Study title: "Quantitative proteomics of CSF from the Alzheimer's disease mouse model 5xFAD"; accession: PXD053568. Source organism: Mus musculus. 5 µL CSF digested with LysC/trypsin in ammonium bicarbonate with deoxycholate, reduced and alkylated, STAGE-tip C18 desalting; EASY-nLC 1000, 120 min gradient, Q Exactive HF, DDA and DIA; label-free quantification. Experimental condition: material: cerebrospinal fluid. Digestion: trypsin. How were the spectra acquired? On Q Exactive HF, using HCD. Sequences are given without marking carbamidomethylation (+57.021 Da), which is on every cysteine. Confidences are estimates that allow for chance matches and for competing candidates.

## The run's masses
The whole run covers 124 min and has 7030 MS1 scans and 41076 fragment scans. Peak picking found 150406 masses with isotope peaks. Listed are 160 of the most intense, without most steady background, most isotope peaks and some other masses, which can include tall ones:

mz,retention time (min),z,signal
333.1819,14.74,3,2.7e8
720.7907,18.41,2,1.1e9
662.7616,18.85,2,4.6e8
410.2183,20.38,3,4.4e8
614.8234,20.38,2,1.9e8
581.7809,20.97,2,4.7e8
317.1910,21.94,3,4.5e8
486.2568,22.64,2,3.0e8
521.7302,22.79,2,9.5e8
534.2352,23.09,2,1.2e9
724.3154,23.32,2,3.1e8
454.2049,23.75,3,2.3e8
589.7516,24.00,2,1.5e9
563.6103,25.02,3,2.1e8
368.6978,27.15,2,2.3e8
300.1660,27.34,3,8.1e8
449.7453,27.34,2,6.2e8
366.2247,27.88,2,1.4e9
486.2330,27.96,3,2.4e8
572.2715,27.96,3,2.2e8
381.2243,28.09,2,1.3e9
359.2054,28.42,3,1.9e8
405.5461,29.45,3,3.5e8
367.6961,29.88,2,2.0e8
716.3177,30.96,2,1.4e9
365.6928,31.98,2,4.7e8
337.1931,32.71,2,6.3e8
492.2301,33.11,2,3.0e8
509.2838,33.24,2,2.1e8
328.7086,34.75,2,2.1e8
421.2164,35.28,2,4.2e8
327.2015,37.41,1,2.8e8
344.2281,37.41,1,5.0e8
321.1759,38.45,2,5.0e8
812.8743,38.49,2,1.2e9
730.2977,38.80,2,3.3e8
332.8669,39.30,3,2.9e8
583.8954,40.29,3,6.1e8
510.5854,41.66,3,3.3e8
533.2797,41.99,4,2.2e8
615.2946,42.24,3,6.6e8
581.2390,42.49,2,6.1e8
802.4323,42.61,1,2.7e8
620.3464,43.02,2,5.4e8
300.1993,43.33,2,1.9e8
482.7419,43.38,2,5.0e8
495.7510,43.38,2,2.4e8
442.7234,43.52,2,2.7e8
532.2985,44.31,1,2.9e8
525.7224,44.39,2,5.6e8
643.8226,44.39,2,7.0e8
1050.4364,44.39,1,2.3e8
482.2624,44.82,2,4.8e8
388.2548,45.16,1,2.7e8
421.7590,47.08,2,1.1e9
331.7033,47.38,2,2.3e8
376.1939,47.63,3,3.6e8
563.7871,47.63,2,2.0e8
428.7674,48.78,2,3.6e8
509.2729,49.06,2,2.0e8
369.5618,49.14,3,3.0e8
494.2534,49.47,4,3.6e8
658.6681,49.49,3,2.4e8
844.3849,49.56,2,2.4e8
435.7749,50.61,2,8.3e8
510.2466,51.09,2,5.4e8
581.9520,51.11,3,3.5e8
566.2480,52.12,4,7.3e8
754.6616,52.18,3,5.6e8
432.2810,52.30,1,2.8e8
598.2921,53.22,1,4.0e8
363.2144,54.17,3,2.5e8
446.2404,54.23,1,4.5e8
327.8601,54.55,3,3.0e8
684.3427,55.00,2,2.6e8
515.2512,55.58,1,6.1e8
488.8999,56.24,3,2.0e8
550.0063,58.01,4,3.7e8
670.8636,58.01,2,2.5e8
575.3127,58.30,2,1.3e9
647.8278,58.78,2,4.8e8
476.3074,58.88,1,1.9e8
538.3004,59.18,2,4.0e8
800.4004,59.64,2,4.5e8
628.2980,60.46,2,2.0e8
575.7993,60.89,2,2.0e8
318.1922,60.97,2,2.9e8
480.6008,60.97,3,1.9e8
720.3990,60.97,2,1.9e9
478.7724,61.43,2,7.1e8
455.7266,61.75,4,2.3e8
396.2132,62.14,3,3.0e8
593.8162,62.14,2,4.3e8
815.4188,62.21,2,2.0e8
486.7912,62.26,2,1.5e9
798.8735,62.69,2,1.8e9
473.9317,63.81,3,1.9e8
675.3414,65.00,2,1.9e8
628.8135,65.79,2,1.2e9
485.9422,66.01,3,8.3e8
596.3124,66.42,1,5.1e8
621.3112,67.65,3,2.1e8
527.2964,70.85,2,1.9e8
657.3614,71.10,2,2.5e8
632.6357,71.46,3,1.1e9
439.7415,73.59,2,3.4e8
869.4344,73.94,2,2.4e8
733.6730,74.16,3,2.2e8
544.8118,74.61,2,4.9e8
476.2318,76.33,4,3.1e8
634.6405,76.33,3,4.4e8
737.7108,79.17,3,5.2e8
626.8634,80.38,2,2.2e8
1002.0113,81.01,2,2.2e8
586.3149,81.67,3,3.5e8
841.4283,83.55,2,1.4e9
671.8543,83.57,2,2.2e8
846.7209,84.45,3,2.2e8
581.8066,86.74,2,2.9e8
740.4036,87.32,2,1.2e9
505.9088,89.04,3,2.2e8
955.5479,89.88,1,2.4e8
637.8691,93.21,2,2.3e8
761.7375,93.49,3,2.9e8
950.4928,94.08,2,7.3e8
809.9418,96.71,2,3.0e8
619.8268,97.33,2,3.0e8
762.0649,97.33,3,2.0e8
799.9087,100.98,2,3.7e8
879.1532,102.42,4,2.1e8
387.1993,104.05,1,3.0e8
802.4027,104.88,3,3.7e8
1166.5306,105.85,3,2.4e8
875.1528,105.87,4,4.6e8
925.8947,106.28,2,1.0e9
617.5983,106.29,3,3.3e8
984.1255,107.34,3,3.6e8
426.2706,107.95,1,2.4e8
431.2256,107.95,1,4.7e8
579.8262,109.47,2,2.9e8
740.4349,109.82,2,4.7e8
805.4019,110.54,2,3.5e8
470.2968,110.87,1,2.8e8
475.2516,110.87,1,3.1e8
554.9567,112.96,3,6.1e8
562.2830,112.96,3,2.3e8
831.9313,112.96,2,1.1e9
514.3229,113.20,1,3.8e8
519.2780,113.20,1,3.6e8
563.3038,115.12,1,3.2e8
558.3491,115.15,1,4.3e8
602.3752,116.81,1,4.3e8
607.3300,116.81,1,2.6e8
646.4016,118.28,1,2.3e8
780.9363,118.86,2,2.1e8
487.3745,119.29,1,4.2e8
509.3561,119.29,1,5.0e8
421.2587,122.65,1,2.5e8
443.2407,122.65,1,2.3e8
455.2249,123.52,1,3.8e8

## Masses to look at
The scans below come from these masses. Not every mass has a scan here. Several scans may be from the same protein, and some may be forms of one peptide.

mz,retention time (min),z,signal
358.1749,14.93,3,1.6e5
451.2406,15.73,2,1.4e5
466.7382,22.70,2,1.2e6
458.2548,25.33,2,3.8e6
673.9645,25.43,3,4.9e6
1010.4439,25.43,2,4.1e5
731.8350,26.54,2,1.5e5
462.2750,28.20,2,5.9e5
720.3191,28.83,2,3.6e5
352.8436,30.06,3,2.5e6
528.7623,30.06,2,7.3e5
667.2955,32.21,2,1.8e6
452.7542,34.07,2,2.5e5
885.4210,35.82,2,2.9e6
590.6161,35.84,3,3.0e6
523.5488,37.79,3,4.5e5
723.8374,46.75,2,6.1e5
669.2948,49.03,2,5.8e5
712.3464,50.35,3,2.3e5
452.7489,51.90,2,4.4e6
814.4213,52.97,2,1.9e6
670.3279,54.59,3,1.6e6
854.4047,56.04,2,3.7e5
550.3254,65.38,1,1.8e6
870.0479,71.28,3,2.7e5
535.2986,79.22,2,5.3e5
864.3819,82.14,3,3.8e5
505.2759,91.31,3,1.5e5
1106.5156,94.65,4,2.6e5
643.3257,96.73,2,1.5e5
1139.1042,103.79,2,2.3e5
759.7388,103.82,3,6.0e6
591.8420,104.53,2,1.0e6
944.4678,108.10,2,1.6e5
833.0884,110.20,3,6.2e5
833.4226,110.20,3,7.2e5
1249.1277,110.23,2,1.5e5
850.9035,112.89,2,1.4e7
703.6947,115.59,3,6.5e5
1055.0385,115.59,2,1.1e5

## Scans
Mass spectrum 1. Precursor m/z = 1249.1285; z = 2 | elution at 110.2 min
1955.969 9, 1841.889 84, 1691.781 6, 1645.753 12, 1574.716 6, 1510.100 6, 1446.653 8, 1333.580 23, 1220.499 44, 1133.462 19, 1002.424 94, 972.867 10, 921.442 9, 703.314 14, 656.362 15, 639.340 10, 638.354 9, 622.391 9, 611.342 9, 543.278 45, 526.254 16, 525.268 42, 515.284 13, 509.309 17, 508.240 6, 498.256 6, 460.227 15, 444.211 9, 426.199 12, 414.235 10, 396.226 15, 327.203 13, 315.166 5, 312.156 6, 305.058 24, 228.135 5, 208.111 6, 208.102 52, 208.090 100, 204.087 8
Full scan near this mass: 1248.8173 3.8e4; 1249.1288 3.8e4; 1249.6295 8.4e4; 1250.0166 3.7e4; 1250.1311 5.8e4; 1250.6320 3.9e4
Candidate: ESLNVIPVAQLLSMPSDQDNNGR
Estimated confidence: secure, 99%
From: Spp1 protein (Spp1, Q66JX3)
Peak labels: 228.14 -> int(LN), 312.16 -> b3-H2O, 315.17 -> int(SLN), 327.20 -> int(LNV), 396.23 -> int(PVAQ), 414.24 -> int(SLNV), 426.20 -> b4-H2O, 444.21 -> b4, 460.23 -> y4, 509.31 -> int(PVAQL), 515.28 -> a5, 525.27 -> b5-H2O, 526.25 -> b5-NH3, 543.28 -> b5, 622.39 -> int(PVAQLL), 638.35 -> b6-H2O, 639.34 -> b6-NH3, 656.36 -> b6, 703.31 -> y6, 921.44 -> y17 2+, 1002.42 -> y9, 1133.46 -> y10, 1220.50 -> y11, 1333.58 -> y12, 1446.65 -> y13, 1574.72 -> y14, 1645.75 -> y15, 1841.89 -> y17

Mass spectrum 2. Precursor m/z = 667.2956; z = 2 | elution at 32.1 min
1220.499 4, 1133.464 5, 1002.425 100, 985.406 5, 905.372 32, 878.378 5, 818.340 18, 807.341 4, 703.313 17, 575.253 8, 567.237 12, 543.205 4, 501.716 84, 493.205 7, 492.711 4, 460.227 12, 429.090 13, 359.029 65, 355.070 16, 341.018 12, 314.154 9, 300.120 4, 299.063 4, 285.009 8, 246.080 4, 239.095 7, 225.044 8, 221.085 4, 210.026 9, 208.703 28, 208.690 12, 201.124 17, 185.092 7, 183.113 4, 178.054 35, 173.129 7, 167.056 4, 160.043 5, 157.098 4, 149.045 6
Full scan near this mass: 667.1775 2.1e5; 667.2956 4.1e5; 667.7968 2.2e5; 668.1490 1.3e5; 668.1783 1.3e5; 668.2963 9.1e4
Relative to scan 1, this peptide measures about 1163.67 Da lighter. Shared peaks include scan 1's y4, y6, y9, y10 and y11.
Candidate: LSMPSDQDNNGR
Estimated confidence: secure, 99%
From: Spp1 protein (Spp1, Q66JX3)
Peak labels: 157.10 -> int(PS-CO), 173.13 -> a2, 183.11 -> b2-H2O, 185.09 -> int(PS), 201.12 -> b2, 300.12 -> int(PSD), 314.15 -> b3-H2O, 460.23 -> y4, 492.71 -> y9-H2O 2+, 493.21 -> y9-NH3 2+, 501.72 -> y9 2+, 543.21 -> int(PSDQD), 567.24 -> y10 2+, 575.25 -> y5, 703.31 -> y6, 818.34 -> y7, 905.37 -> y8, 985.41 -> y9-NH3, 1002.43 -> y9, 1133.46 -> y10, 1220.50 -> y11

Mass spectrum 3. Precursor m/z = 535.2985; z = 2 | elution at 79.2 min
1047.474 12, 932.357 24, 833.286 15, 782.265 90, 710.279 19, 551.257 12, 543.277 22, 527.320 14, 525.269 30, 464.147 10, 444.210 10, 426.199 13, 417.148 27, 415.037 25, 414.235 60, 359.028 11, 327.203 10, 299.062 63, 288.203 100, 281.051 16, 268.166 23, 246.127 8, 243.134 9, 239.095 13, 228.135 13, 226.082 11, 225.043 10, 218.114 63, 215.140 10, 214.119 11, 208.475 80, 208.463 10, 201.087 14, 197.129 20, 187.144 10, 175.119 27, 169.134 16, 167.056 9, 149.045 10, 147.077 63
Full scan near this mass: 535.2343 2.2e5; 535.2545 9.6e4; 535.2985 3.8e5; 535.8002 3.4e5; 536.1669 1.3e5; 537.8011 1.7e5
Compared with scan 1, this peptide measures about 1427.66 Da lighter. Shared peaks include scan 1's b4 and b5. Moved by the same mass: scan 1's y17 to 414.24 (y4 here).
Candidate: ESLNVIPVAQ
Estimated confidence: secure, 99%
From: Spp1 protein (Spp1, Q66JX3)
Peak labels: 147.08 -> y1, 201.09 -> y2-NH3, 218.11 -> y2, 268.17 -> int(PVA), 327.20 -> int(LNV), 414.24 -> y4, 426.20 -> b4-H2O, 444.21 -> b4, 525.27 -> b5-H2O, 527.32 -> y5, 543.28 -> b5

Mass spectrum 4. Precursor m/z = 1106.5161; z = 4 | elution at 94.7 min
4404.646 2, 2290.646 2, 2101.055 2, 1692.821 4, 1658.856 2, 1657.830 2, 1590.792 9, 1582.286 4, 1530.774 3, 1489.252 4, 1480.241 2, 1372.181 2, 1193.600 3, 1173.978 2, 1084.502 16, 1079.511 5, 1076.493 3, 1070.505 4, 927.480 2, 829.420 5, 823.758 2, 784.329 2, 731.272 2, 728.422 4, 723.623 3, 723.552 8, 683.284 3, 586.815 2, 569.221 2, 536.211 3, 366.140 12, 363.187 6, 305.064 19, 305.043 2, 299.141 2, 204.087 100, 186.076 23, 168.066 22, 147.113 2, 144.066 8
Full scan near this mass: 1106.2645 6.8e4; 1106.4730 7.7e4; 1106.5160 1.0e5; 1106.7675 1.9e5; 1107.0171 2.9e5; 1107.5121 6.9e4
Candidate: VLHIHQPAEFIEDQPVLNLTFNDCK carrying about 1445 Da of N-glycan of unsettled composition, taking the precursor as the M+1 isotope peak
Estimated confidence: probable, 90%
From: Cadherin-13 (Cdh13, Q9WTR5)
Peak labels: 144.07 -> HexNAc fragment oxonium, 147.11 -> y1, 168.07 -> HexNAc-2H2O oxonium, 186.08 -> HexNAc-H2O oxonium, 204.09 -> HexNAc oxonium, 366.14 -> HexHexNAc oxonium, 536.21 -> y4, 586.82 -> b10 2+, 683.28 -> y5, 728.42 -> b6, 784.33 -> y6, 829.42 -> b14 2+, 927.48 -> b16 2+, 1489.25 -> Y0 2+, 1590.79 -> Y1 2+, 1657.83 -> b14

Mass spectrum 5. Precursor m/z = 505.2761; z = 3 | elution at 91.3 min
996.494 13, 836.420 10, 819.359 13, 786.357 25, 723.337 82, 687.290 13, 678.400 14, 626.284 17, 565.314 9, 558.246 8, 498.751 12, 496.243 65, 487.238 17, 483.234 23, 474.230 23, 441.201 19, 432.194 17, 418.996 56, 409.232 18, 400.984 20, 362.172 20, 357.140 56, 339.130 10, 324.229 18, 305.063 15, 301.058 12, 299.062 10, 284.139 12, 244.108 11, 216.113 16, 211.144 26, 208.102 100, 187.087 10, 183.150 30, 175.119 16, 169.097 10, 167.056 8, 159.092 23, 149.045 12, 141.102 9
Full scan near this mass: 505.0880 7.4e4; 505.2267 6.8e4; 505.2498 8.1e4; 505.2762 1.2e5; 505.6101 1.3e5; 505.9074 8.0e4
Candidate: APWPLILPGCPHR
Estimated confidence: secure, 99%
From: Lysosomal acid phosphatase (Acp2, P24638)
Peak labels: 141.10 -> a2, 159.09 -> imm. W, 169.10 -> b2, 175.12 -> y1, 324.23 -> int(PLI), 362.17 -> y6 2+, 409.23 -> y3, 565.31 -> b5, 626.28 -> y5, 678.40 -> b6, 723.34 -> y6, 836.42 -> y7

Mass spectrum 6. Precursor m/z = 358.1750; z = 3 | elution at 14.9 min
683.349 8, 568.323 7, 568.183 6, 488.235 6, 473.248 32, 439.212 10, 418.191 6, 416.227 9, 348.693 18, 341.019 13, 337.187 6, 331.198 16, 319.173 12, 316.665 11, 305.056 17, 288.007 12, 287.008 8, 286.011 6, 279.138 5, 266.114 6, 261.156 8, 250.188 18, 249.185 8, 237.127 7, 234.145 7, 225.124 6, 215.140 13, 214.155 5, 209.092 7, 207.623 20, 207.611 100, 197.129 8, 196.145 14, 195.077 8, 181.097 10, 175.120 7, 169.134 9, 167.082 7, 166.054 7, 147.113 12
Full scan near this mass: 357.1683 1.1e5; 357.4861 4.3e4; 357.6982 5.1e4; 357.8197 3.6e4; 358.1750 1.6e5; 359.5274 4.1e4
Candidate: LEM[Oxidation]DGHLNK
Estimated confidence: probable, 90%
From: 45 kDa calcium-binding protein (Sdf4, Q61112)
Peak labels: 147.11 -> y1, 215.14 -> a2, 225.12 -> b2-H2O, 261.16 -> y2, 568.32 -> y5, 683.35 -> y6

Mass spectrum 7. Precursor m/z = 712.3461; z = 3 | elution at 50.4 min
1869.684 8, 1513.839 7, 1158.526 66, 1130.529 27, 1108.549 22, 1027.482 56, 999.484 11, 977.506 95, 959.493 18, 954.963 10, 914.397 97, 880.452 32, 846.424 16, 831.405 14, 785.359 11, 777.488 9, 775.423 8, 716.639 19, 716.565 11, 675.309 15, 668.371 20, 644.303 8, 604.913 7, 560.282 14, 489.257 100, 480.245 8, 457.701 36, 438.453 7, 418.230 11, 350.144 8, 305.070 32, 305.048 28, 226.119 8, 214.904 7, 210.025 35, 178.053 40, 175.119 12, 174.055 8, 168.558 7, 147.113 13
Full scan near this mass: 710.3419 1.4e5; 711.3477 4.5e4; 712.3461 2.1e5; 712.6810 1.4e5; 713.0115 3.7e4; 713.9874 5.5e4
Candidate: AANREENEIMPPDHLN[Deamidated]GVK
Estimated confidence: probable, 85%
From: 45 kDa calcium-binding protein (Sdf4, Q61112)
Peak labels: 147.11 -> y1, 350.14 -> int(PDH), 418.23 -> y4, 457.70 -> b8 2+, 489.26 -> y9 2+, 560.28 -> int(PPDHL), 668.37 -> y6, 675.31 -> int(PPDHLN[Deamidated]), 785.36 -> b7, 880.45 -> y8, 914.40 -> b8, 959.49 -> y9-H2O, 977.51 -> y9, 999.48 -> a9, 1027.48 -> b9, 1108.55 -> y10, 1130.53 -> a10, 1158.53 -> b10

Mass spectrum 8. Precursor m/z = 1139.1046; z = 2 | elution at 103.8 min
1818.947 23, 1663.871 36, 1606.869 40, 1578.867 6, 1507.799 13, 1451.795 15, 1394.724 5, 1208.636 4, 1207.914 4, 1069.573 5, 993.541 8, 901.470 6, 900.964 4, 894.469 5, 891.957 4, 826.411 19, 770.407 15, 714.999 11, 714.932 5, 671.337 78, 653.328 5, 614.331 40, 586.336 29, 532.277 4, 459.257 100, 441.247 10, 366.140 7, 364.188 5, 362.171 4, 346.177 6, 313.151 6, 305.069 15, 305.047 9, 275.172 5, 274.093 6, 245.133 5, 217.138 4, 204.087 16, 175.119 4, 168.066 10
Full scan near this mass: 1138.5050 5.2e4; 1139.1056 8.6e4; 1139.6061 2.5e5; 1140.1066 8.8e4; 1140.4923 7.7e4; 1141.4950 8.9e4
Candidate: LYSLHPDPIATWLVPDPSQK
Estimated confidence: secure, 99%
From: Spp1 protein (Spp1, Q66JX3)
Peak labels: 275.17 -> y2, 313.15 -> int(PSQ), 346.18 -> b3-H2O, 364.19 -> b3, 441.25 -> y4-H2O, 459.26 -> y4, 586.34 -> a5, 614.33 -> b5, 653.33 -> y6-H2O, 671.34 -> y6, 770.41 -> y7, 826.41 -> b7, 891.96 -> y16-H2O 2+, 900.96 -> y16 2+, 901.47 -> y16 2+ M+1, 1069.57 -> y9, 1208.64 -> b11, 1394.72 -> b12, 1451.80 -> y13, 1507.80 -> b13, 1578.87 -> a14, 1606.87 -> b14, 1663.87 -> y15, 1818.95 -> b16

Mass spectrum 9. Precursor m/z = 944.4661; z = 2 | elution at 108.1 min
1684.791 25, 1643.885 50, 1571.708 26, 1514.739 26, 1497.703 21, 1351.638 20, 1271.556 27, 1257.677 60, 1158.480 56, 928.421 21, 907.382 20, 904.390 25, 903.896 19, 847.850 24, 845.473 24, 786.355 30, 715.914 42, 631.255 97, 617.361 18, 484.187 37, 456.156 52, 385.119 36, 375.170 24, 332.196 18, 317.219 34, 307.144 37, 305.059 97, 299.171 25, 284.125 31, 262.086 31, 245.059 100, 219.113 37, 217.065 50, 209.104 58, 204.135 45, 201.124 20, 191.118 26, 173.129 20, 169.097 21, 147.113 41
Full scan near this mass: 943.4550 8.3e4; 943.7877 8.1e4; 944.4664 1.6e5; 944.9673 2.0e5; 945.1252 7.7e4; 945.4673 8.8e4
Candidate: M[Oxidation]D[Dehydrated]PAAFPSLDDITQALGK
Estimated confidence: probable, 90%
From: Gastrokine-3 (Gkn3, Q9D0T7)
Peak labels: 147.11 -> y1, 169.10 -> int(PA), 173.13 -> int(SL-CO), 191.12 -> int(AF-CO), 201.12 -> int(SL), 204.14 -> y2, 217.07 -> a2, 219.11 -> int(AF), 245.06 -> b2, 317.22 -> y3, 484.19 -> b5, 617.36 -> y6, 631.26 -> b6, 845.47 -> y8, 928.42 -> b9, 1158.48 -> b11, 1257.68 -> y12, 1271.56 -> b12, 1571.71 -> b15, 1684.79 -> b16

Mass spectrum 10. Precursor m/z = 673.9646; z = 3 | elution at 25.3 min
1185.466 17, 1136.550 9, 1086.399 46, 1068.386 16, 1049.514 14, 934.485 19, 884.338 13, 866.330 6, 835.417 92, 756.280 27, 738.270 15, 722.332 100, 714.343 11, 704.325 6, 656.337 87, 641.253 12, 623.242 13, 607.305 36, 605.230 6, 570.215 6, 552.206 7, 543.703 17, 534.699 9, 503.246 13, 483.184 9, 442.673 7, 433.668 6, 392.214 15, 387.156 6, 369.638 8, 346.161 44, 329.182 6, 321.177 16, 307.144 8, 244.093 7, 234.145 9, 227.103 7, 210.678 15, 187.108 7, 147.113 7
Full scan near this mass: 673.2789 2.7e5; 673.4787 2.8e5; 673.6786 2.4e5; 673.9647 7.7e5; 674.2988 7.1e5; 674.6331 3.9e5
Candidate: ESHESADQSDVIDSQASSK
Estimated confidence: secure, 99%
From: Spp1 protein (Spp1, Q66JX3)
Peak labels: 147.11 -> y1, 234.15 -> y2, 244.09 -> int(DQ), 321.18 -> y3, 369.64 -> b7-H2O 2+, 392.21 -> y4, 433.67 -> b8-H2O 2+, 442.67 -> b8 2+, 483.18 -> b4, 503.25 -> y5-NH3, 534.70 -> b10-H2O 2+, 543.70 -> b10 2+, 552.21 -> b5-H2O, 570.22 -> b5, 607.31 -> y6, 623.24 -> b6-H2O, 641.25 -> b6, 704.33 -> y7-H2O, 722.33 -> y7, 738.27 -> b7-H2O, 756.28 -> b7, 835.42 -> y8, 866.33 -> b8-H2O, 884.34 -> b8, 934.49 -> y9, 1049.51 -> y10, 1068.39 -> b10-H2O, 1086.40 -> b10, 1136.55 -> y11, 1185.47 -> b11

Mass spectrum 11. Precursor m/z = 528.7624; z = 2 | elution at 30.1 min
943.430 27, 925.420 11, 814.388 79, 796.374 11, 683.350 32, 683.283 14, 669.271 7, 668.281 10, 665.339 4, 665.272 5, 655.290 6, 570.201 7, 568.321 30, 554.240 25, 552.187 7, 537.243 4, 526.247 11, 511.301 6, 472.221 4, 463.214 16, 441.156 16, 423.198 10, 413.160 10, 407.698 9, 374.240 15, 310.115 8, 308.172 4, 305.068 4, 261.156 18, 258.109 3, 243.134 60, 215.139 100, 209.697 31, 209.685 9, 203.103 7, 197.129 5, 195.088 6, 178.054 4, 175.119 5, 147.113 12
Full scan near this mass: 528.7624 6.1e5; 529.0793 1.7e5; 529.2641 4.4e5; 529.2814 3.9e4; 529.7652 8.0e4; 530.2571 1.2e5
Relative to scan 6, the neutral mass is about 15.99 Da lighter. Shared peaks include scan 6's y1, y2, y5 and y6.
Candidate: LEMDGHLNK
Estimated confidence: secure, 99%
From: 45 kDa calcium-binding protein (Sdf4, Q61112)
Peak labels: 147.11 -> y1, 195.09 -> int(GH), 215.14 -> a2, 243.13 -> b2, 261.16 -> y2, 308.17 -> int(GHL), 310.12 -> int(DGH), 374.24 -> y3, 407.70 -> y7 2+, 423.20 -> int(DGHL), 441.16 -> int(MDGH), 463.21 -> y8-H2O 2+, 472.22 -> y8 2+, 511.30 -> y4, 568.32 -> y5, 655.29 -> a6, 665.27 -> b6-H2O, 665.34 -> y6-H2O, 683.28 -> b6, 683.35 -> y6, 796.37 -> b7, 814.39 -> y7, 925.42 -> y8-H2O, 943.43 -> y8

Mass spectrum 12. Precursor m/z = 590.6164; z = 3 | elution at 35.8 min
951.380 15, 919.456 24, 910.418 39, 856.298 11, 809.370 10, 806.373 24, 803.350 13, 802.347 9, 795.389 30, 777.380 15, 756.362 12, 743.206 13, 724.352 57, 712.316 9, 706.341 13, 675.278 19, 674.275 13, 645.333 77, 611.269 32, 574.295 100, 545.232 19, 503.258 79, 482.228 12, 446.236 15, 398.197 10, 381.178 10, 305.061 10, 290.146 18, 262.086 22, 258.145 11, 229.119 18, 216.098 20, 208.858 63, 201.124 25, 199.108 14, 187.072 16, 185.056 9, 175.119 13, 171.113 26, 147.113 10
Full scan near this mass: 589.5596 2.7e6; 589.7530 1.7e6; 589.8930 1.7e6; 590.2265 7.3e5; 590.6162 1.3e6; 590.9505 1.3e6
Candidate: TPPGEELADSQAAGGNQK
Estimated confidence: secure, 99%
From: C-type natriuretic peptide (Nppc, Q61839)
Peak labels: 147.11 -> y1, 171.11 -> a2, 187.07 -> int(GE), 199.11 -> b2, 216.10 -> int(SQ), 258.15 -> y2-NH3, 381.18 -> int(PPGE), 446.24 -> y4, 482.23 -> b5, 503.26 -> y5, 574.30 -> y6, 611.27 -> b6, 645.33 -> y7, 706.34 -> b7-H2O, 724.35 -> b7, 756.36 -> y8-NH3, 777.38 -> b8-H2O, 795.39 -> b8, 910.42 -> b9

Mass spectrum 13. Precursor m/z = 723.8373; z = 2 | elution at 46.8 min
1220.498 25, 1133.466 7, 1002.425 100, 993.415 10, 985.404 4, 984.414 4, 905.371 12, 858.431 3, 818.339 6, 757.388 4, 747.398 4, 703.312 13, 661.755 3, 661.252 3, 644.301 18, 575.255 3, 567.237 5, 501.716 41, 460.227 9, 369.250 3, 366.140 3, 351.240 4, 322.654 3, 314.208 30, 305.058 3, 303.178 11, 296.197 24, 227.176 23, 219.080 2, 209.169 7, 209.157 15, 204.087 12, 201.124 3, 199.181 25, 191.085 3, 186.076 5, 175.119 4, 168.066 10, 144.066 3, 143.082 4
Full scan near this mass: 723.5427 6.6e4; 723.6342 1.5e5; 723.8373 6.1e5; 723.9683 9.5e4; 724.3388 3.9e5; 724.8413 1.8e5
Relative to scan 2, this peptide measures about 113.08 Da heavier. The peaks in common include scan 2's y6, y7, y8, y9, y9 2+, y10, y10 2+ and y11. Shifted by that mass: scan 2's b2 to 314.21 (b3 here).
Candidate: LLSMPSDQDNNGR
Estimated confidence: secure, 99%
From: Spp1 protein (Spp1, Q66JX3)
Peak labels: 175.12 -> y1, 191.09 -> int(SM-CO), 199.18 -> a2, 201.12 -> int(LS), 219.08 -> int(SM), 227.18 -> b2, 296.20 -> b3-H2O, 314.21 -> b3, 460.23 -> y4, 501.72 -> y9 2+, 567.24 -> y10 2+, 575.26 -> y5, 703.31 -> y6, 818.34 -> y7, 905.37 -> y8, 984.41 -> y9-H2O, 985.40 -> y9-NH3, 1002.43 -> y9, 1133.47 -> y10, 1220.50 -> y11

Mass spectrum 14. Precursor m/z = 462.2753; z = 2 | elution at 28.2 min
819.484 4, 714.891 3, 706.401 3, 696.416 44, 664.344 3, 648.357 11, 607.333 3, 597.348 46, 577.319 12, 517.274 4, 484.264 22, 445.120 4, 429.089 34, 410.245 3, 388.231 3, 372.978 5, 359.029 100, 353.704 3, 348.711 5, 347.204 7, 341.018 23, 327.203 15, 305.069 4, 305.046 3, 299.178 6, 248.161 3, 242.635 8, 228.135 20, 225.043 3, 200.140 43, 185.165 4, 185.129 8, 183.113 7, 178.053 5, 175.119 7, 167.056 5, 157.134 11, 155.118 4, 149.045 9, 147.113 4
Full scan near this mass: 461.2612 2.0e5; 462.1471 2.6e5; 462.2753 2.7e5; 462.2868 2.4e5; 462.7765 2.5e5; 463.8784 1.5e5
Candidate: NLVLHTAR
Estimated confidence: secure, 99%
From: Basement membrane-specific heparan sulfate proteoglycan core protein (Hspg2, Q05793)
Peak labels: 175.12 -> y1, 200.14 -> a2, 228.14 -> b2, 242.64 -> y4 2+, 299.18 -> y5 2+, 327.20 -> b3, 347.20 -> y3, 348.71 -> y6 2+, 484.26 -> y4, 597.35 -> y5, 696.42 -> y6

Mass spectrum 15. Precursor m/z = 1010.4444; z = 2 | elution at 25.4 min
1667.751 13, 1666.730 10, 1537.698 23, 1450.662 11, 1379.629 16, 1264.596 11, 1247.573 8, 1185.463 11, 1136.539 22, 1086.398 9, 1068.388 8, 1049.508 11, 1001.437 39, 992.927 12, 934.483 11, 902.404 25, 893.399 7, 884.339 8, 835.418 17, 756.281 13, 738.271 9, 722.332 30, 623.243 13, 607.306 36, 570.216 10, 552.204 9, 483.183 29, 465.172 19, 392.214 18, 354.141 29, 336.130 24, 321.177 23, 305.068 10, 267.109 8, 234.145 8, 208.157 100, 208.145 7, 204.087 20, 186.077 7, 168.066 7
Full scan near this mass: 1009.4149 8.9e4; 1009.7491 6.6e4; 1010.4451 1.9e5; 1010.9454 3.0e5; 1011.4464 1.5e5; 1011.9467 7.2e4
The same neutral mass as scan 10, at another charge and at about the same time. Recurring here: that scan's y3, y4, y6, y7, y8, y9, y10 and y11.
Candidate: ESHESADQSDVIDSQASSK
Estimated confidence: secure, 99%
From: Spp1 protein (Spp1, Q66JX3)
Peak labels: 234.15 -> y2, 267.11 -> int(HE), 321.18 -> y3, 336.13 -> b3-H2O, 354.14 -> b3, 392.21 -> y4, 465.17 -> b4-H2O, 483.18 -> b4, 552.20 -> b5-H2O, 570.22 -> b5, 607.31 -> y6, 623.24 -> b6-H2O, 722.33 -> y7, 738.27 -> b7-H2O, 756.28 -> b7, 835.42 -> y8, 884.34 -> b8, 893.40 -> y17-H2O 2+, 902.40 -> y17 2+, 934.48 -> y9, 1001.44 -> prec-H2O 2+, 1049.51 -> y10, 1068.39 -> b10-H2O, 1086.40 -> b10, 1136.54 -> y11, 1185.46 -> b11, 1247.57 -> y12-NH3, 1264.60 -> y12, 1379.63 -> y13, 1450.66 -> y14, 1537.70 -> y15, 1666.73 -> y16

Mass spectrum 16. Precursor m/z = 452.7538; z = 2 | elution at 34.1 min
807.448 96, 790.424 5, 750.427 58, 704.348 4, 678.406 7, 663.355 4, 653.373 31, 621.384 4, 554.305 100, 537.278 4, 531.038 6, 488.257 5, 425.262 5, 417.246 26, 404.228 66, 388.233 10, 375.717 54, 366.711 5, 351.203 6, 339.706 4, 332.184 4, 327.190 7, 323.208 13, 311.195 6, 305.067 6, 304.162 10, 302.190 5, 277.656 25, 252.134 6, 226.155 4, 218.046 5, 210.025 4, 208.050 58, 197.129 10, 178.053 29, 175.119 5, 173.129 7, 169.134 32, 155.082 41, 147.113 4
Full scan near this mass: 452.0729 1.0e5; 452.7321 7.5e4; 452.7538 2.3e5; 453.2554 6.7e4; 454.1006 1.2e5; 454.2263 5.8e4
Candidate: PGPVGPAGPR
Estimated confidence: secure, 98%
From: Collagen alpha-2(I) chain (Col1a2, Q01149)
Peak labels: 155.08 -> b2, 169.13 -> int(PV-CO), 175.12 -> y1, 197.13 -> int(PV), 252.13 -> b3, 277.66 -> y6 2+, 323.21 -> a4, 327.19 -> y7 2+, 351.20 -> b4, 375.72 -> y8 2+, 404.23 -> y9 2+, 537.28 -> y6-NH3, 554.31 -> y6, 653.37 -> y7, 750.43 -> y8, 790.42 -> y9-NH3, 807.45 -> y9

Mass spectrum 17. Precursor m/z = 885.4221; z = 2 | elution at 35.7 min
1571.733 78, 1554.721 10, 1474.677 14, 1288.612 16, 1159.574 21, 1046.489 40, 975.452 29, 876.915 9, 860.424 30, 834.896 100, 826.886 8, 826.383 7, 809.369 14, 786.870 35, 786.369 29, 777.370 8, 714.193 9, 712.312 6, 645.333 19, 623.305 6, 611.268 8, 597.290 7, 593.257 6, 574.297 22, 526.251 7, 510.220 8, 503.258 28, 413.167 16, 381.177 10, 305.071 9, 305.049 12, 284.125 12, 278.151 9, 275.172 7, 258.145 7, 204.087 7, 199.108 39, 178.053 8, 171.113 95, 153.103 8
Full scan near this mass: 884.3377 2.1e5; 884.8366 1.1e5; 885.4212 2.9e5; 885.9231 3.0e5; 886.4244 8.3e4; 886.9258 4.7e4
Same neutral mass as scan 12, in a different charge state and at about the same time. Recurring here: that scan's b2, b6, y5, y6 and y7.
Candidate: TPPGEELADSQAAGGNQK
Estimated confidence: secure, 99%
From: C-type natriuretic peptide (Nppc, Q61839)
Peak labels: 171.11 -> a2, 199.11 -> b2, 258.15 -> y2-NH3, 275.17 -> y2, 278.15 -> b3-H2O, 284.13 -> int(PGE), 381.18 -> int(PPGE), 413.17 -> int(PGEE), 503.26 -> y5, 510.22 -> int(PPGEE), 526.25 -> int(PGEEL), 574.30 -> y6, 593.26 -> b6-H2O, 597.29 -> int(PGEELA), 611.27 -> b6, 623.31 -> int(PPGEEL), 645.33 -> y7, 786.37 -> y16 2+, 786.87 -> y16 2+ M+1, 826.38 -> y17-NH3 2+, 826.89 -> y17-NH3 2+ M+1, 834.90 -> y17 2+, 860.42 -> y9, 876.92 -> prec-NH3 2+, 975.45 -> y10, 1046.49 -> y11, 1159.57 -> y12, 1288.61 -> y13, 1474.68 -> y15, 1571.73 -> y16

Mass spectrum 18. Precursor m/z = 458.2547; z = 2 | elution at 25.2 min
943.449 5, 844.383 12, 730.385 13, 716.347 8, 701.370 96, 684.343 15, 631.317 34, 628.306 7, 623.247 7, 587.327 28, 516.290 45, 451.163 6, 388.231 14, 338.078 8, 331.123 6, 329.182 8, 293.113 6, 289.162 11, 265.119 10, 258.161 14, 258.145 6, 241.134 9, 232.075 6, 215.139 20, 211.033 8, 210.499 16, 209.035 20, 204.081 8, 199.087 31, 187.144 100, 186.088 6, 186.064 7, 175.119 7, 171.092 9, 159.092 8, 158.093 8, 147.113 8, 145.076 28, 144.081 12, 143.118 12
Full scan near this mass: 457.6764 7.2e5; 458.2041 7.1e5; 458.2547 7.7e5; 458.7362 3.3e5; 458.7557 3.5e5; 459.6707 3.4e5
Candidate: TLNAGAVGGR
Estimated confidence: secure, 99%
From: Protein shisa-6 (Shisa6, Q3UH99)
Peak labels: 158.09 -> y1-NH3, 175.12 -> y1, 186.09 -> int(NA), 187.14 -> a2, 215.14 -> b2, 289.16 -> y3, 329.18 -> b3, 388.23 -> y4, 516.29 -> y6, 587.33 -> y7, 684.34 -> y8-NH3, 701.37 -> y8

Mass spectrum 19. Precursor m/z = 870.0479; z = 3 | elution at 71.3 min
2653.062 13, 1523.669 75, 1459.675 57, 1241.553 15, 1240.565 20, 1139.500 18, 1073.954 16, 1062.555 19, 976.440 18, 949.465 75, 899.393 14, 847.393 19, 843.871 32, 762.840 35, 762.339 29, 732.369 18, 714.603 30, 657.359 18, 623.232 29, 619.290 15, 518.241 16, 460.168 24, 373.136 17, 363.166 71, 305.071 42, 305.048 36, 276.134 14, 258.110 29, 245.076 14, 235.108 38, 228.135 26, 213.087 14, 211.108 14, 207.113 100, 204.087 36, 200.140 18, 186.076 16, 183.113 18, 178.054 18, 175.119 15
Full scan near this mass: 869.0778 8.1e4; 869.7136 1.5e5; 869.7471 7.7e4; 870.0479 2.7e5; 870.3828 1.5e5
Candidate: SFQVSDEQYPDATYEDLTSHM[Oxidation]K isolated at M+1
Estimated confidence: probable, 95%
From: Spp1 protein (Spp1, Q66JX3)
Peak labels: 200.14 -> int(QV-CO), 207.11 -> a2, 213.09 -> int(PD), 228.14 -> int(QV), 235.11 -> b2, 245.08 -> int(DE), 258.11 -> int(EQ), 276.13 -> int(FQ), 363.17 -> b3, 373.14 -> int(DEQ), 460.17 -> int(SDEQ), 518.24 -> y4, 619.29 -> y5, 732.37 -> y6, 762.34 -> y13 2+, 762.84 -> y13 2+ M+1, 843.87 -> y14 2+, 847.39 -> y7, 899.39 -> y15-NH3 2+, 976.44 -> y8, 1139.50 -> y9, 1240.57 -> y10, 1459.68 -> y13-CH4SO, 1523.67 -> y13

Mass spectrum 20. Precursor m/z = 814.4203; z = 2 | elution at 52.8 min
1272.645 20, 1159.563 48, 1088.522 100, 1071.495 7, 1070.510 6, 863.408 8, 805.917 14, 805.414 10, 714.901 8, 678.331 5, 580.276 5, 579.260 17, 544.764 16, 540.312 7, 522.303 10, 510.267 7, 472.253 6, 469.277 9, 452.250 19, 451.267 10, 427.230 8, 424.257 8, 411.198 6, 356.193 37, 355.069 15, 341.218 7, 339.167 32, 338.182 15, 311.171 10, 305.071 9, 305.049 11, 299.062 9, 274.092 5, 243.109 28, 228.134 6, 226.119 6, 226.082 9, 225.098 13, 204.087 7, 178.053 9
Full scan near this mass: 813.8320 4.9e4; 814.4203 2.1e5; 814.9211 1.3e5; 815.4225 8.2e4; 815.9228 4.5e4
Candidate: QNLLAPQNAVSSEEK
Estimated confidence: secure, 99%
From: Spp1 protein (Spp1, Q66JX3)
Peak labels: 225.10 -> b2-H2O, 226.08 -> b2-NH3, 226.12 -> int(PQ), 228.13 -> int(NL), 243.11 -> b2, 338.18 -> b3-H2O, 339.17 -> b3-NH3, 341.22 -> int(NLL), 356.19 -> b3, 411.20 -> int(APQN), 451.27 -> b4-H2O, 452.25 -> b4-NH3, 469.28 -> b4, 510.27 -> int(PQNAV), 522.30 -> b5-H2O, 540.31 -> b5, 544.76 -> y10 2+, 579.26 -> y5, 580.28 -> y11 2+, 678.33 -> y6, 805.41 -> prec-H2O 2+, 805.92 -> prec-H2O 2+ M+1, 863.41 -> y8, 1070.51 -> y10-H2O, 1071.50 -> y10-NH3, 1088.52 -> y10, 1159.56 -> y11, 1272.65 -> y12

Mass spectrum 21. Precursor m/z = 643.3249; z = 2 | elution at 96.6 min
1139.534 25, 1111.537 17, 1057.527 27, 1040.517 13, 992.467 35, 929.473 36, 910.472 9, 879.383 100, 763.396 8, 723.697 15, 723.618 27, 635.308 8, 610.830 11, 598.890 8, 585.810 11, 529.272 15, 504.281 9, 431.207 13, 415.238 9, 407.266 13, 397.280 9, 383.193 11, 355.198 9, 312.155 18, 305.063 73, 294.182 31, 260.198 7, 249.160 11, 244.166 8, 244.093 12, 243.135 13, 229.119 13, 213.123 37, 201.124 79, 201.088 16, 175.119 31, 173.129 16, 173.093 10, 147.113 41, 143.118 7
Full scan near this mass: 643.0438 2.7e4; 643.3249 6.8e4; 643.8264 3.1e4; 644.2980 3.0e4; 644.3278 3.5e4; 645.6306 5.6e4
Candidate: DIQGSLQDIFK with a sodium ion in place of a proton (+21.982 Da); the site is not settled
Estimated confidence: probable, 90%
From: Cadherin-13 (Cdh13, Q9WTR5)
Peak labels: 147.11 -> y1, 201.12 -> a2, 229.12 -> b2, 294.18 -> y2, 407.27 -> y3, 529.27 -> y9 2+, 585.81 -> y10 2+, 879.38 -> b8, 929.47 -> y8, 992.47 -> b9, 1057.53 -> y9, 1111.54 -> a10, 1139.53 -> b10

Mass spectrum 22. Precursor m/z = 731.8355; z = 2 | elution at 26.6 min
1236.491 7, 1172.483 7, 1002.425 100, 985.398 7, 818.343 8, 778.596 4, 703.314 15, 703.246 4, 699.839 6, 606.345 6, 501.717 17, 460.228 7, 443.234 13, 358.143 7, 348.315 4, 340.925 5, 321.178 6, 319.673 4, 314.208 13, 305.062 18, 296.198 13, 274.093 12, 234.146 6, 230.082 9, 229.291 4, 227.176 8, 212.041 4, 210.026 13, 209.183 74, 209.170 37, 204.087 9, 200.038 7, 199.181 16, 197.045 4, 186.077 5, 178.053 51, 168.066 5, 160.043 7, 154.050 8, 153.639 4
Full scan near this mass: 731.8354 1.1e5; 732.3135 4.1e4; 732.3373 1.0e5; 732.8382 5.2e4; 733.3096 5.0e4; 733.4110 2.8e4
Against scan 13, the neutral mass is about 16.00 Da heavier. Shared peaks include that scan's b2, b3, y4, y6, y7, y9 and y9 2+. Shifted by that mass: that scan's y11 to 1236.49.
Candidate: LLSM[Oxidation]PSDQDNNGR
Estimated confidence: secure, 99%
From: Spp1 protein (Spp1, Q66JX3)
Peak labels: 199.18 -> a2, 227.18 -> b2, 296.20 -> b3-H2O, 314.21 -> b3, 443.23 -> b4-H2O, 460.23 -> y4, 501.72 -> y9 2+, 699.84 -> prec-CH4SO 2+, 703.31 -> y6, 818.34 -> y7, 985.40 -> y9-NH3, 1002.43 -> y9, 1236.49 -> y11

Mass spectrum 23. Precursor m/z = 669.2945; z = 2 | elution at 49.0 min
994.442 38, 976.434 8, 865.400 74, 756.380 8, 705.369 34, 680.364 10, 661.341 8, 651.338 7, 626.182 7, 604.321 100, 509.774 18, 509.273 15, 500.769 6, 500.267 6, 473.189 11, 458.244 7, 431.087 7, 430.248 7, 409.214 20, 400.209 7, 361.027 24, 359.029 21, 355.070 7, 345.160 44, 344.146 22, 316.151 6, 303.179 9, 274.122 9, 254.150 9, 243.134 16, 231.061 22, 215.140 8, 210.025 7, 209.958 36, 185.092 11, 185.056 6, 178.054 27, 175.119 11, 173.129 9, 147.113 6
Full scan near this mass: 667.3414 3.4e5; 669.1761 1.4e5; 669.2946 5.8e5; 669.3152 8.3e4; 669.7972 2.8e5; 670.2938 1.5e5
Candidate: DDLECTPGFQR
Estimated confidence: secure, 99%
From: Cadherin-13 (Cdh13, Q9WTR5)
Peak labels: 175.12 -> y1, 215.14 -> int(LE-CO), 231.06 -> b2, 243.13 -> int(LE), 303.18 -> y2, 316.15 -> a3, 344.15 -> b3, 473.19 -> b4, 604.32 -> y5, 705.37 -> y6, 865.40 -> y7, 976.43 -> y8-H2O, 994.44 -> y8

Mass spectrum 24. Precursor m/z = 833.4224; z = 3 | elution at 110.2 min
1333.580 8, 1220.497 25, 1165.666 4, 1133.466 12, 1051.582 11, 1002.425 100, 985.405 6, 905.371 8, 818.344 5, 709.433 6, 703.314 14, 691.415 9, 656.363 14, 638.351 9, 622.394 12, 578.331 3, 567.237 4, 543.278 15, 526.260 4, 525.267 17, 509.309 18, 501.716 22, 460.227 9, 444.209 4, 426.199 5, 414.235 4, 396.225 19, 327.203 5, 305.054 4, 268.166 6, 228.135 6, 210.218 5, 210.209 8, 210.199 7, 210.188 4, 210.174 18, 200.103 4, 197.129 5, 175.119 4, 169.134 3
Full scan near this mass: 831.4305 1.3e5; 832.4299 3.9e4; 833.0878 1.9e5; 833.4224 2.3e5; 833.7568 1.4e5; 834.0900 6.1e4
Candidate: ESLNVIPVAQLLSMPSDQDNNGR isolated at M+1
Estimated confidence: secure, 99%
From: Spp1 protein (Spp1, Q66JX3)
Peak labels: 169.13 -> int(PV-CO), 175.12 -> y1, 197.13 -> int(PV), 200.10 -> int(AQ), 228.14 -> int(LN), 268.17 -> int(PVA), 327.20 -> int(LNV), 396.23 -> int(PVAQ), 414.24 -> int(SLNV), 426.20 -> b4-H2O, 444.21 -> b4, 460.23 -> y4, 501.72 -> y9 2+, 509.31 -> int(PVAQL), 525.27 -> b5-H2O, 543.28 -> b5, 567.24 -> y10 2+, 622.39 -> int(PVAQLL), 638.35 -> b6-H2O, 656.36 -> b6, 703.31 -> y6, 818.34 -> y7, 905.37 -> y8, 985.41 -> y9-NH3, 1002.43 -> y9, 1051.58 -> b10, 1133.47 -> y10, 1220.50 -> y11, 1333.58 -> y12

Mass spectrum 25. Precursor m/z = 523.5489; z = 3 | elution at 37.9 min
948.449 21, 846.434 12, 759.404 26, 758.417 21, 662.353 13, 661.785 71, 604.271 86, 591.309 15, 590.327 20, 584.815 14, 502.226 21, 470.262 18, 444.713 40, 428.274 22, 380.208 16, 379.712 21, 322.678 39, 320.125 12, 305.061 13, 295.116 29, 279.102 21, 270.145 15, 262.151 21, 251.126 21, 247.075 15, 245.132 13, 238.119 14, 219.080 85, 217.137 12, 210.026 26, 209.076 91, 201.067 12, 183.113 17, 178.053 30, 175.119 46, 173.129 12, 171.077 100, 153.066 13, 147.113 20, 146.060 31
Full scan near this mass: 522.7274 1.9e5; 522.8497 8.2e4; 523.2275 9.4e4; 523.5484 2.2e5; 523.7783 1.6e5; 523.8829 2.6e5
Candidate: DMDGFDEDSEPRR
Estimated confidence: secure, 99%
From: 45 kDa calcium-binding protein (Sdf4, Q61112)
Peak labels: 175.12 -> y1, 219.08 -> a2, 247.08 -> b2, 320.13 -> int(DGF), 322.68 -> y5 2+, 428.27 -> y3, 444.71 -> y7 2+, 502.23 -> y8 2+, 604.27 -> y10 2+, 661.79 -> y11 2+

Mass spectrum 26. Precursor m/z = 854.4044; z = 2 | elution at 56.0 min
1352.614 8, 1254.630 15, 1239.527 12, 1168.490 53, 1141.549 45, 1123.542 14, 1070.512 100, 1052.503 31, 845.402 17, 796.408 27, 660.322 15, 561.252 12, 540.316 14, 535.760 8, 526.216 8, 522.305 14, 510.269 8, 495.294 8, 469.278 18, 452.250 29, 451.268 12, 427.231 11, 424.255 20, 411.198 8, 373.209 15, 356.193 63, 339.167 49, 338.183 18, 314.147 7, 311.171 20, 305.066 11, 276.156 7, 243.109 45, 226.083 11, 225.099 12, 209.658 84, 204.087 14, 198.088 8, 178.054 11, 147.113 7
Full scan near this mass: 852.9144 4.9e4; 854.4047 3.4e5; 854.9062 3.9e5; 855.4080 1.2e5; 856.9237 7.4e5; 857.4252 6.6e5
Against scan 20, this peptide measures about 79.97 Da heavier. Recurring here: that scan's b2, b3, b4 and b5. Shifted by that mass: that scan's y10 to 1168.49, y11 to 1239.53, y12 to 1352.61.
Candidate: QNLLAPQNAVSS[Phospho]EEK
Estimated confidence: uncertain, 60%
Runners-up: QNLLAPQNAVS[Phospho]SEEK (uncertain, 40%)
From: Spp1 protein (Spp1, Q66JX3)
Peak labels, assuming the first: 147.11 -> y1, 225.10 -> b2-H2O, 226.08 -> b2-NH3, 243.11 -> b2, 276.16 -> y2, 314.15 -> int(QNA), 338.18 -> b3-H2O, 339.17 -> b3-NH3, 356.19 -> b3, 411.20 -> int(APQN), 451.27 -> b4-H2O, 452.25 -> b4-NH3, 469.28 -> b4, 510.27 -> int(PQNAV), 522.31 -> b5-H2O, 535.76 -> y10-H3PO4 2+, 540.32 -> b5, 561.25 -> y5-H3PO4, 660.32 -> y6-H3PO4, 845.40 -> prec-H2O 2+, 1070.51 -> y10-H3PO4, 1141.55 -> y11-H3PO4, 1168.49 -> y10, 1239.53 -> y11, 1254.63 -> y12-H3PO4, 1352.61 -> y12

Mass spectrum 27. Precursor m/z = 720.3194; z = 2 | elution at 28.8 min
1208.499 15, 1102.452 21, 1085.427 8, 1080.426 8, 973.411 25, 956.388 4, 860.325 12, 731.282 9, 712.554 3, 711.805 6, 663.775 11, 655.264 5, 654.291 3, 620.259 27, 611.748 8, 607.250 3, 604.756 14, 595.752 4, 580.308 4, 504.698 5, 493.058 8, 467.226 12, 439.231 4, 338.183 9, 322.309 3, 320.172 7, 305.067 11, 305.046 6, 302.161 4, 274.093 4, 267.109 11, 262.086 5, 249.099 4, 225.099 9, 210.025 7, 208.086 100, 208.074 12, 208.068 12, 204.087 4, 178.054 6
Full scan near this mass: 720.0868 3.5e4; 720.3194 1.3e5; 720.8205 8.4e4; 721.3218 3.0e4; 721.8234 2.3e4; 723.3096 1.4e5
Candidate: ISHELESSSSEVN, carrying a sodium ion in place of a proton (+21.982 Da) at an undetermined site
Estimated confidence: probable, 90%
From: Spp1 protein (Spp1, Q66JX3)
Peak labels: 225.10 -> int(SH), 249.10 -> int(HE-H2O), 267.11 -> int(HE), 320.17 -> b3-H2O, 338.18 -> b3, 439.23 -> a4, 467.23 -> b4, 580.31 -> b5, 595.75 -> b11-H2O 2+, 604.76 -> b11 2+, 611.75 -> y11-NH3 2+, 620.26 -> y11 2+, 654.29 -> b12 2+, 655.26 -> y12-NH3 2+, 663.78 -> y12 2+, 711.81 -> prec-NH3 2+, 731.28 -> y7, 860.33 -> y8, 956.39 -> y9-NH3, 973.41 -> y9, 1085.43 -> y10-NH3, 1102.45 -> y10, 1208.50 -> b11

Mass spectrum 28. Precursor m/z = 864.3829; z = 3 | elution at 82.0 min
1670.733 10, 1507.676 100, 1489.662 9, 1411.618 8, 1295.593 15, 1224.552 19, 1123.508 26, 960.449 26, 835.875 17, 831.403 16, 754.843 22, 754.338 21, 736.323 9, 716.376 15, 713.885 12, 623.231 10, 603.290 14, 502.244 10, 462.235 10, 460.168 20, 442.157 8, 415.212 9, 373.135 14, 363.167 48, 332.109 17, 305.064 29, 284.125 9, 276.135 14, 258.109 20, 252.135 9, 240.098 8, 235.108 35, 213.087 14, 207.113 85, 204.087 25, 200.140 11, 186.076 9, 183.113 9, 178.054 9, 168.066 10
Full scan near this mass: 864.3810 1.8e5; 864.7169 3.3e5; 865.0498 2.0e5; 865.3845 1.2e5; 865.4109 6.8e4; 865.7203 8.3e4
Candidate: SFQVSDEQYPDATYEDLTSHMK
Estimated confidence: secure, 99%
From: Spp1 protein (Spp1, Q66JX3)
Peak labels: 207.11 -> a2, 213.09 -> int(PD), 235.11 -> b2, 240.10 -> int(EQ-H2O), 258.11 -> int(EQ), 276.14 -> int(FQ), 284.13 -> int(PDA), 332.11 -> int(SDE), 363.17 -> b3, 373.14 -> int(DEQ), 415.21 -> y3, 460.17 -> int(SDEQ), 462.24 -> b4, 502.24 -> y4, 603.29 -> y5, 716.38 -> y6, 754.34 -> y13 2+, 754.84 -> y13 2+ M+1, 831.40 -> y7, 835.88 -> y14 2+, 960.45 -> y8, 1123.51 -> y9, 1224.55 -> y10, 1295.59 -> y11, 1489.66 -> y13-H2O, 1507.68 -> y13, 1670.73 -> y14

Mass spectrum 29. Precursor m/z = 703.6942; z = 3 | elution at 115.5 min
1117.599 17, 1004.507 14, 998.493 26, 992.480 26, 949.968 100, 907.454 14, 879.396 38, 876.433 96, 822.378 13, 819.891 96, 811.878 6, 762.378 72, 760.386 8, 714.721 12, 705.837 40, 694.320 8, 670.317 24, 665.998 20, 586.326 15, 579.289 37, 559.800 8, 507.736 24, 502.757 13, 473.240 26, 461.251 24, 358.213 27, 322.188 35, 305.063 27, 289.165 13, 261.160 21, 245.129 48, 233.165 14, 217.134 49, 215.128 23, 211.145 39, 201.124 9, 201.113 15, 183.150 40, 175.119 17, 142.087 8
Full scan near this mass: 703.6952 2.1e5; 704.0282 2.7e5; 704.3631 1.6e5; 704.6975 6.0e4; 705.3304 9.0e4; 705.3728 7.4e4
Candidate: LPFLDIAPLDIGGADQEFR + a sodium ion in place of a proton (+21.982 Da) (site open)
Estimated confidence: probable, 90%
From: Collagen alpha-2(I) chain (Col1a2, Q01149)
Peak labels: 175.12 -> y1, 183.15 -> a2, 211.15 -> b2, 217.13 -> int(PF-CO), 233.17 -> int(FL-CO), 245.13 -> int(PF), 261.16 -> int(FL), 322.19 -> y2, 358.21 -> b3, 473.24 -> int(PFLD), 579.29 -> y4, 586.33 -> b5, 666.00 -> y18 3+, 670.32 -> y12 2+, 694.32 -> y5, 705.84 -> y13 2+, 762.38 -> y14 2+, 819.89 -> y15 2+, 822.38 -> y7, 876.43 -> y16 2+, 879.40 -> y8, 949.97 -> y17 2+, 992.48 -> y9, 998.49 -> y18 2+, 1117.60 -> b10

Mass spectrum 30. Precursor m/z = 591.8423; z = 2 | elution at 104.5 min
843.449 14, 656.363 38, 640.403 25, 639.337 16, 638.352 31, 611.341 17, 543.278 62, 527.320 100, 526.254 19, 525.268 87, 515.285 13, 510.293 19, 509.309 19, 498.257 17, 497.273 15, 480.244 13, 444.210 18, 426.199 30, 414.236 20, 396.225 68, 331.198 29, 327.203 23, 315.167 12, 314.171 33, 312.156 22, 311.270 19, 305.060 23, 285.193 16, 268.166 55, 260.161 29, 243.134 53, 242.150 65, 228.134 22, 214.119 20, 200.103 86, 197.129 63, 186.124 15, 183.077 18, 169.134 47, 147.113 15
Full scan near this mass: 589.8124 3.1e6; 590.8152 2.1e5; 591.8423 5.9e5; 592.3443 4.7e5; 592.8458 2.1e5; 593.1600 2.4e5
Against scan 3, this peptide measures about 113.09 Da heavier. Shared peaks include that scan's b4 and b5. Shifted by that mass: scan 3's y1 to 260.16 (y2 here), y2 to 331.20 (y3 here), y4 to 527.32 (y5 here), y5 to 640.40 (y6 here).
Candidate: ESLNVIPVAQL
Estimated confidence: secure, 99%
From: Spp1 protein (Spp1, Q66JX3)
Peak labels: 169.13 -> int(PV-CO), 186.12 -> int(NV-CO), 197.13 -> int(PV), 200.10 -> int(AQ), 214.12 -> int(NV), 228.13 -> int(LN), 242.15 -> y2-H2O, 243.13 -> y2-NH3, 260.16 -> y2, 268.17 -> int(PVA), 312.16 -> b3-H2O, 314.17 -> y3-NH3, 315.17 -> int(SLN), 327.20 -> int(LNV), 331.20 -> y3, 396.23 -> int(PVAQ), 414.24 -> int(SLNV), 426.20 -> b4-H2O, 444.21 -> b4, 510.29 -> y5-NH3, 515.29 -> a5, 525.27 -> b5-H2O, 526.25 -> b5-NH3, 527.32 -> y5, 543.28 -> b5, 638.35 -> b6-H2O, 639.34 -> b6-NH3, 640.40 -> y6, 656.36 -> b6

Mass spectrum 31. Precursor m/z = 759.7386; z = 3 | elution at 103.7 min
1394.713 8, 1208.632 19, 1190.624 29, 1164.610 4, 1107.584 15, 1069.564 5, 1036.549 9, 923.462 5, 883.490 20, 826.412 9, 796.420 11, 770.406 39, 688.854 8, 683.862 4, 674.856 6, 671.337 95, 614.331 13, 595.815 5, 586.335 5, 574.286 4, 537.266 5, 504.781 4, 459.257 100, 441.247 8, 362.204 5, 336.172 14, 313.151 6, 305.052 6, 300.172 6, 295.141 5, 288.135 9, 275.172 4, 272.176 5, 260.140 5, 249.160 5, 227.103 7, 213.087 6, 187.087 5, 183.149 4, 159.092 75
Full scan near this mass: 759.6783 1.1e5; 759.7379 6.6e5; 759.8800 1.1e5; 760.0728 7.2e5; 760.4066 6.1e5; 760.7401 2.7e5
The same neutral mass as scan 8, in a different charge state and at about the same time. The peaks in common include scan 8's b7, b11, b12, y2, y4, y6, y7 and y9.
Candidate: LYSLHPDPIATWLVPDPSQK
Estimated confidence: secure, 99%
From: Spp1 protein (Spp1, Q66JX3)
Peak labels: 159.09 -> imm. W, 213.09 -> int(PD), 249.16 -> a2, 260.14 -> int(TW-CO), 272.18 -> int(WL-CO), 275.17 -> y2, 288.14 -> int(TW), 295.14 -> int(PSQ-H2O), 300.17 -> int(WL), 313.15 -> int(PSQ), 336.17 -> y6 2+, 362.20 -> y3, 441.25 -> y4-H2O, 459.26 -> y4, 574.29 -> y5, 586.34 -> a5, 595.82 -> b11-H2O 2+, 614.33 -> b5, 671.34 -> y6, 688.85 -> b12-H2O 2+, 770.41 -> y7, 826.41 -> b7, 883.49 -> y8, 923.46 -> b8, 1036.55 -> b9, 1069.56 -> y9, 1107.58 -> b10, 1190.62 -> b11-H2O, 1208.63 -> b11, 1394.71 -> b12

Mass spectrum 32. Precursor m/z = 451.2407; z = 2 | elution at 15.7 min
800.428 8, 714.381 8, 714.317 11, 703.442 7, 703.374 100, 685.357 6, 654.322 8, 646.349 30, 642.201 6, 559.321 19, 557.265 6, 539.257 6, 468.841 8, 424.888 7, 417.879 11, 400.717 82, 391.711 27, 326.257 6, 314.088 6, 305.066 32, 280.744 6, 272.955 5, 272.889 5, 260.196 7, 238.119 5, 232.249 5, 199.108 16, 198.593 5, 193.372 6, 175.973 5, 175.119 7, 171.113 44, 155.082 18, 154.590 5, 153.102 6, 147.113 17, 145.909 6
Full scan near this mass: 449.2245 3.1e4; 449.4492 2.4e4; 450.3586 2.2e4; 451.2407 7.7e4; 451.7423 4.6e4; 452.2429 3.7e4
Candidate: TPGSGGANLK
Estimated confidence: secure, 99%
From: C-type natriuretic peptide (Nppc, Q61839)
Peak labels: 147.11 -> y1, 155.08 -> int(PG), 171.11 -> a2, 199.11 -> b2, 238.12 -> b3-H2O, 260.20 -> y2, 391.71 -> y9-H2O 2+, 400.72 -> y9 2+, 559.32 -> y6, 646.35 -> y7, 685.36 -> y8-H2O, 703.37 -> y8, 800.43 -> y9

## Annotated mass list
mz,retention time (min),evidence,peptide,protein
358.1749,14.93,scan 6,LEM[Oxidation]DGHLNK,Sdf4
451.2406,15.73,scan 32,TPGSGGANLK,Nppc
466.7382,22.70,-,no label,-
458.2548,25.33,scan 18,TLNAGAVGGR,Shisa6
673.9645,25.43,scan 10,ESHESADQSDVIDSQASSK,Spp1
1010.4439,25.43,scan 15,ESHESADQSDVIDSQASSK,Spp1
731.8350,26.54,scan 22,LLSM[Oxidation]PSDQDNNGR,Spp1
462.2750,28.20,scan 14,NLVLHTAR,Hspg2
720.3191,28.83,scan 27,ISHELESSSSEVN with a sodium ion in place of a proton (+21.982 Da) (unlocalised),Spp1
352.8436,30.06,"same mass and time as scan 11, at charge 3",LEMDGHLNK,Sdf4
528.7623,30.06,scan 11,LEMDGHLNK,Sdf4
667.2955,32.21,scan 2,LSMPSDQDNNGR,Spp1
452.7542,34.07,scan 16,PGPVGPAGPR,Col1a2
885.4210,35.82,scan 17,TPPGEELADSQAAGGNQK,Nppc
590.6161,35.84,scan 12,TPPGEELADSQAAGGNQK,Nppc
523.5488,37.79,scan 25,DMDGFDEDSEPRR,Sdf4
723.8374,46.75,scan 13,LLSMPSDQDNNGR,Spp1
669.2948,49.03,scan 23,DDLECTPGFQR,Cdh13
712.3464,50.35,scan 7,AANREENEIMPPDHLN[Deamidated]GVK,Sdf4
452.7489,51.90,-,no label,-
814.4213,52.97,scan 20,QNLLAPQNAVSSEEK,Spp1
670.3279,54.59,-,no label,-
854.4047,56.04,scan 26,QNLLAPQNAVSS[Phospho]EEK (site uncertain),Spp1
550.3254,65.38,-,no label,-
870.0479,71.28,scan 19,SFQVSDEQYPDATYEDLTSHM[Oxidation]K isolated at M+1,Spp1
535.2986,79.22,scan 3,ESLNVIPVAQ,Spp1
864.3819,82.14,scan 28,SFQVSDEQYPDATYEDLTSHMK,Spp1
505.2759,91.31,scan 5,APWPLILPGCPHR,Acp2
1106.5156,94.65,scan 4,"VLHIHQPAEFIEDQPVLNLTFNDCK plus an N-glycan near 1445 Da; its composition is open, taking the precursor as the M+1 isotope peak",Cdh13
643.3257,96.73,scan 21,DIQGSLQDIFK with a sodium ion in place of a proton (+21.982 Da); the site is not settled,Cdh13
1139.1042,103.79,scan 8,LYSLHPDPIATWLVPDPSQK,Spp1
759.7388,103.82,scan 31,LYSLHPDPIATWLVPDPSQK,Spp1
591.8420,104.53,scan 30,ESLNVIPVAQL,Spp1
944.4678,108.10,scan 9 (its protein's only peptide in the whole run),M[Oxidation]D[Dehydrated]PAAFPSLDDITQALGK,Gkn3 (rests on one peptide)
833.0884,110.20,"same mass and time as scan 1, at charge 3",ESLNVIPVAQLLSMPSDQDNNGR,Spp1
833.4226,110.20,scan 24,ESLNVIPVAQLLSMPSDQDNNGR isolated at M+1,Spp1
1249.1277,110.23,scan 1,ESLNVIPVAQLLSMPSDQDNNGR,Spp1
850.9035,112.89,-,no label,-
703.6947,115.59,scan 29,LPFLDIAPLDIGGADQEFR + a sodium ion in place of a proton (+21.982 Da) (site open),Col1a2
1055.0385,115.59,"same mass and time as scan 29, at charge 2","LPFLDIAPLDIGGADQEFR plus a sodium ion in place of a proton (+21.982 Da), site not determined",Col1a2

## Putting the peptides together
- Scans 1, 2, 3, 8, 10, 13, 15, 19, 20, 22, 24, 26, 27, 28, 30 and 31: 10 peptides of Spp1 protein (Spp1, Q66JX3). These scans cover residues 32-66, 159-180, 186-208, 231-249 and 283-295 of its 295 residues.
- Scans 4, 21 and 23: 3 peptides of Cadherin-13 (Cdh13, Q9WTR5). These scans cover residues 23-33, 35-59 and 116-126 of its 714 residues.
- Scans 6, 7, 11 and 25: 3 peptides of 45 kDa calcium-binding protein (Sdf4, Q61112). These scans cover residues 47-74 and 85-97 of its 361 residues.
- Scans 12, 17 and 32: 2 peptides of C-type natriuretic peptide (Nppc, Q61839). These scans cover residues 34-51 and 56-65 of its 126 residues.
- Scans 16 and 29: 2 peptides of Collagen alpha-2(I) chain (Col1a2, Q01149). These scans cover residues 1050-1059 and 1345-1363 of its 1372 residues.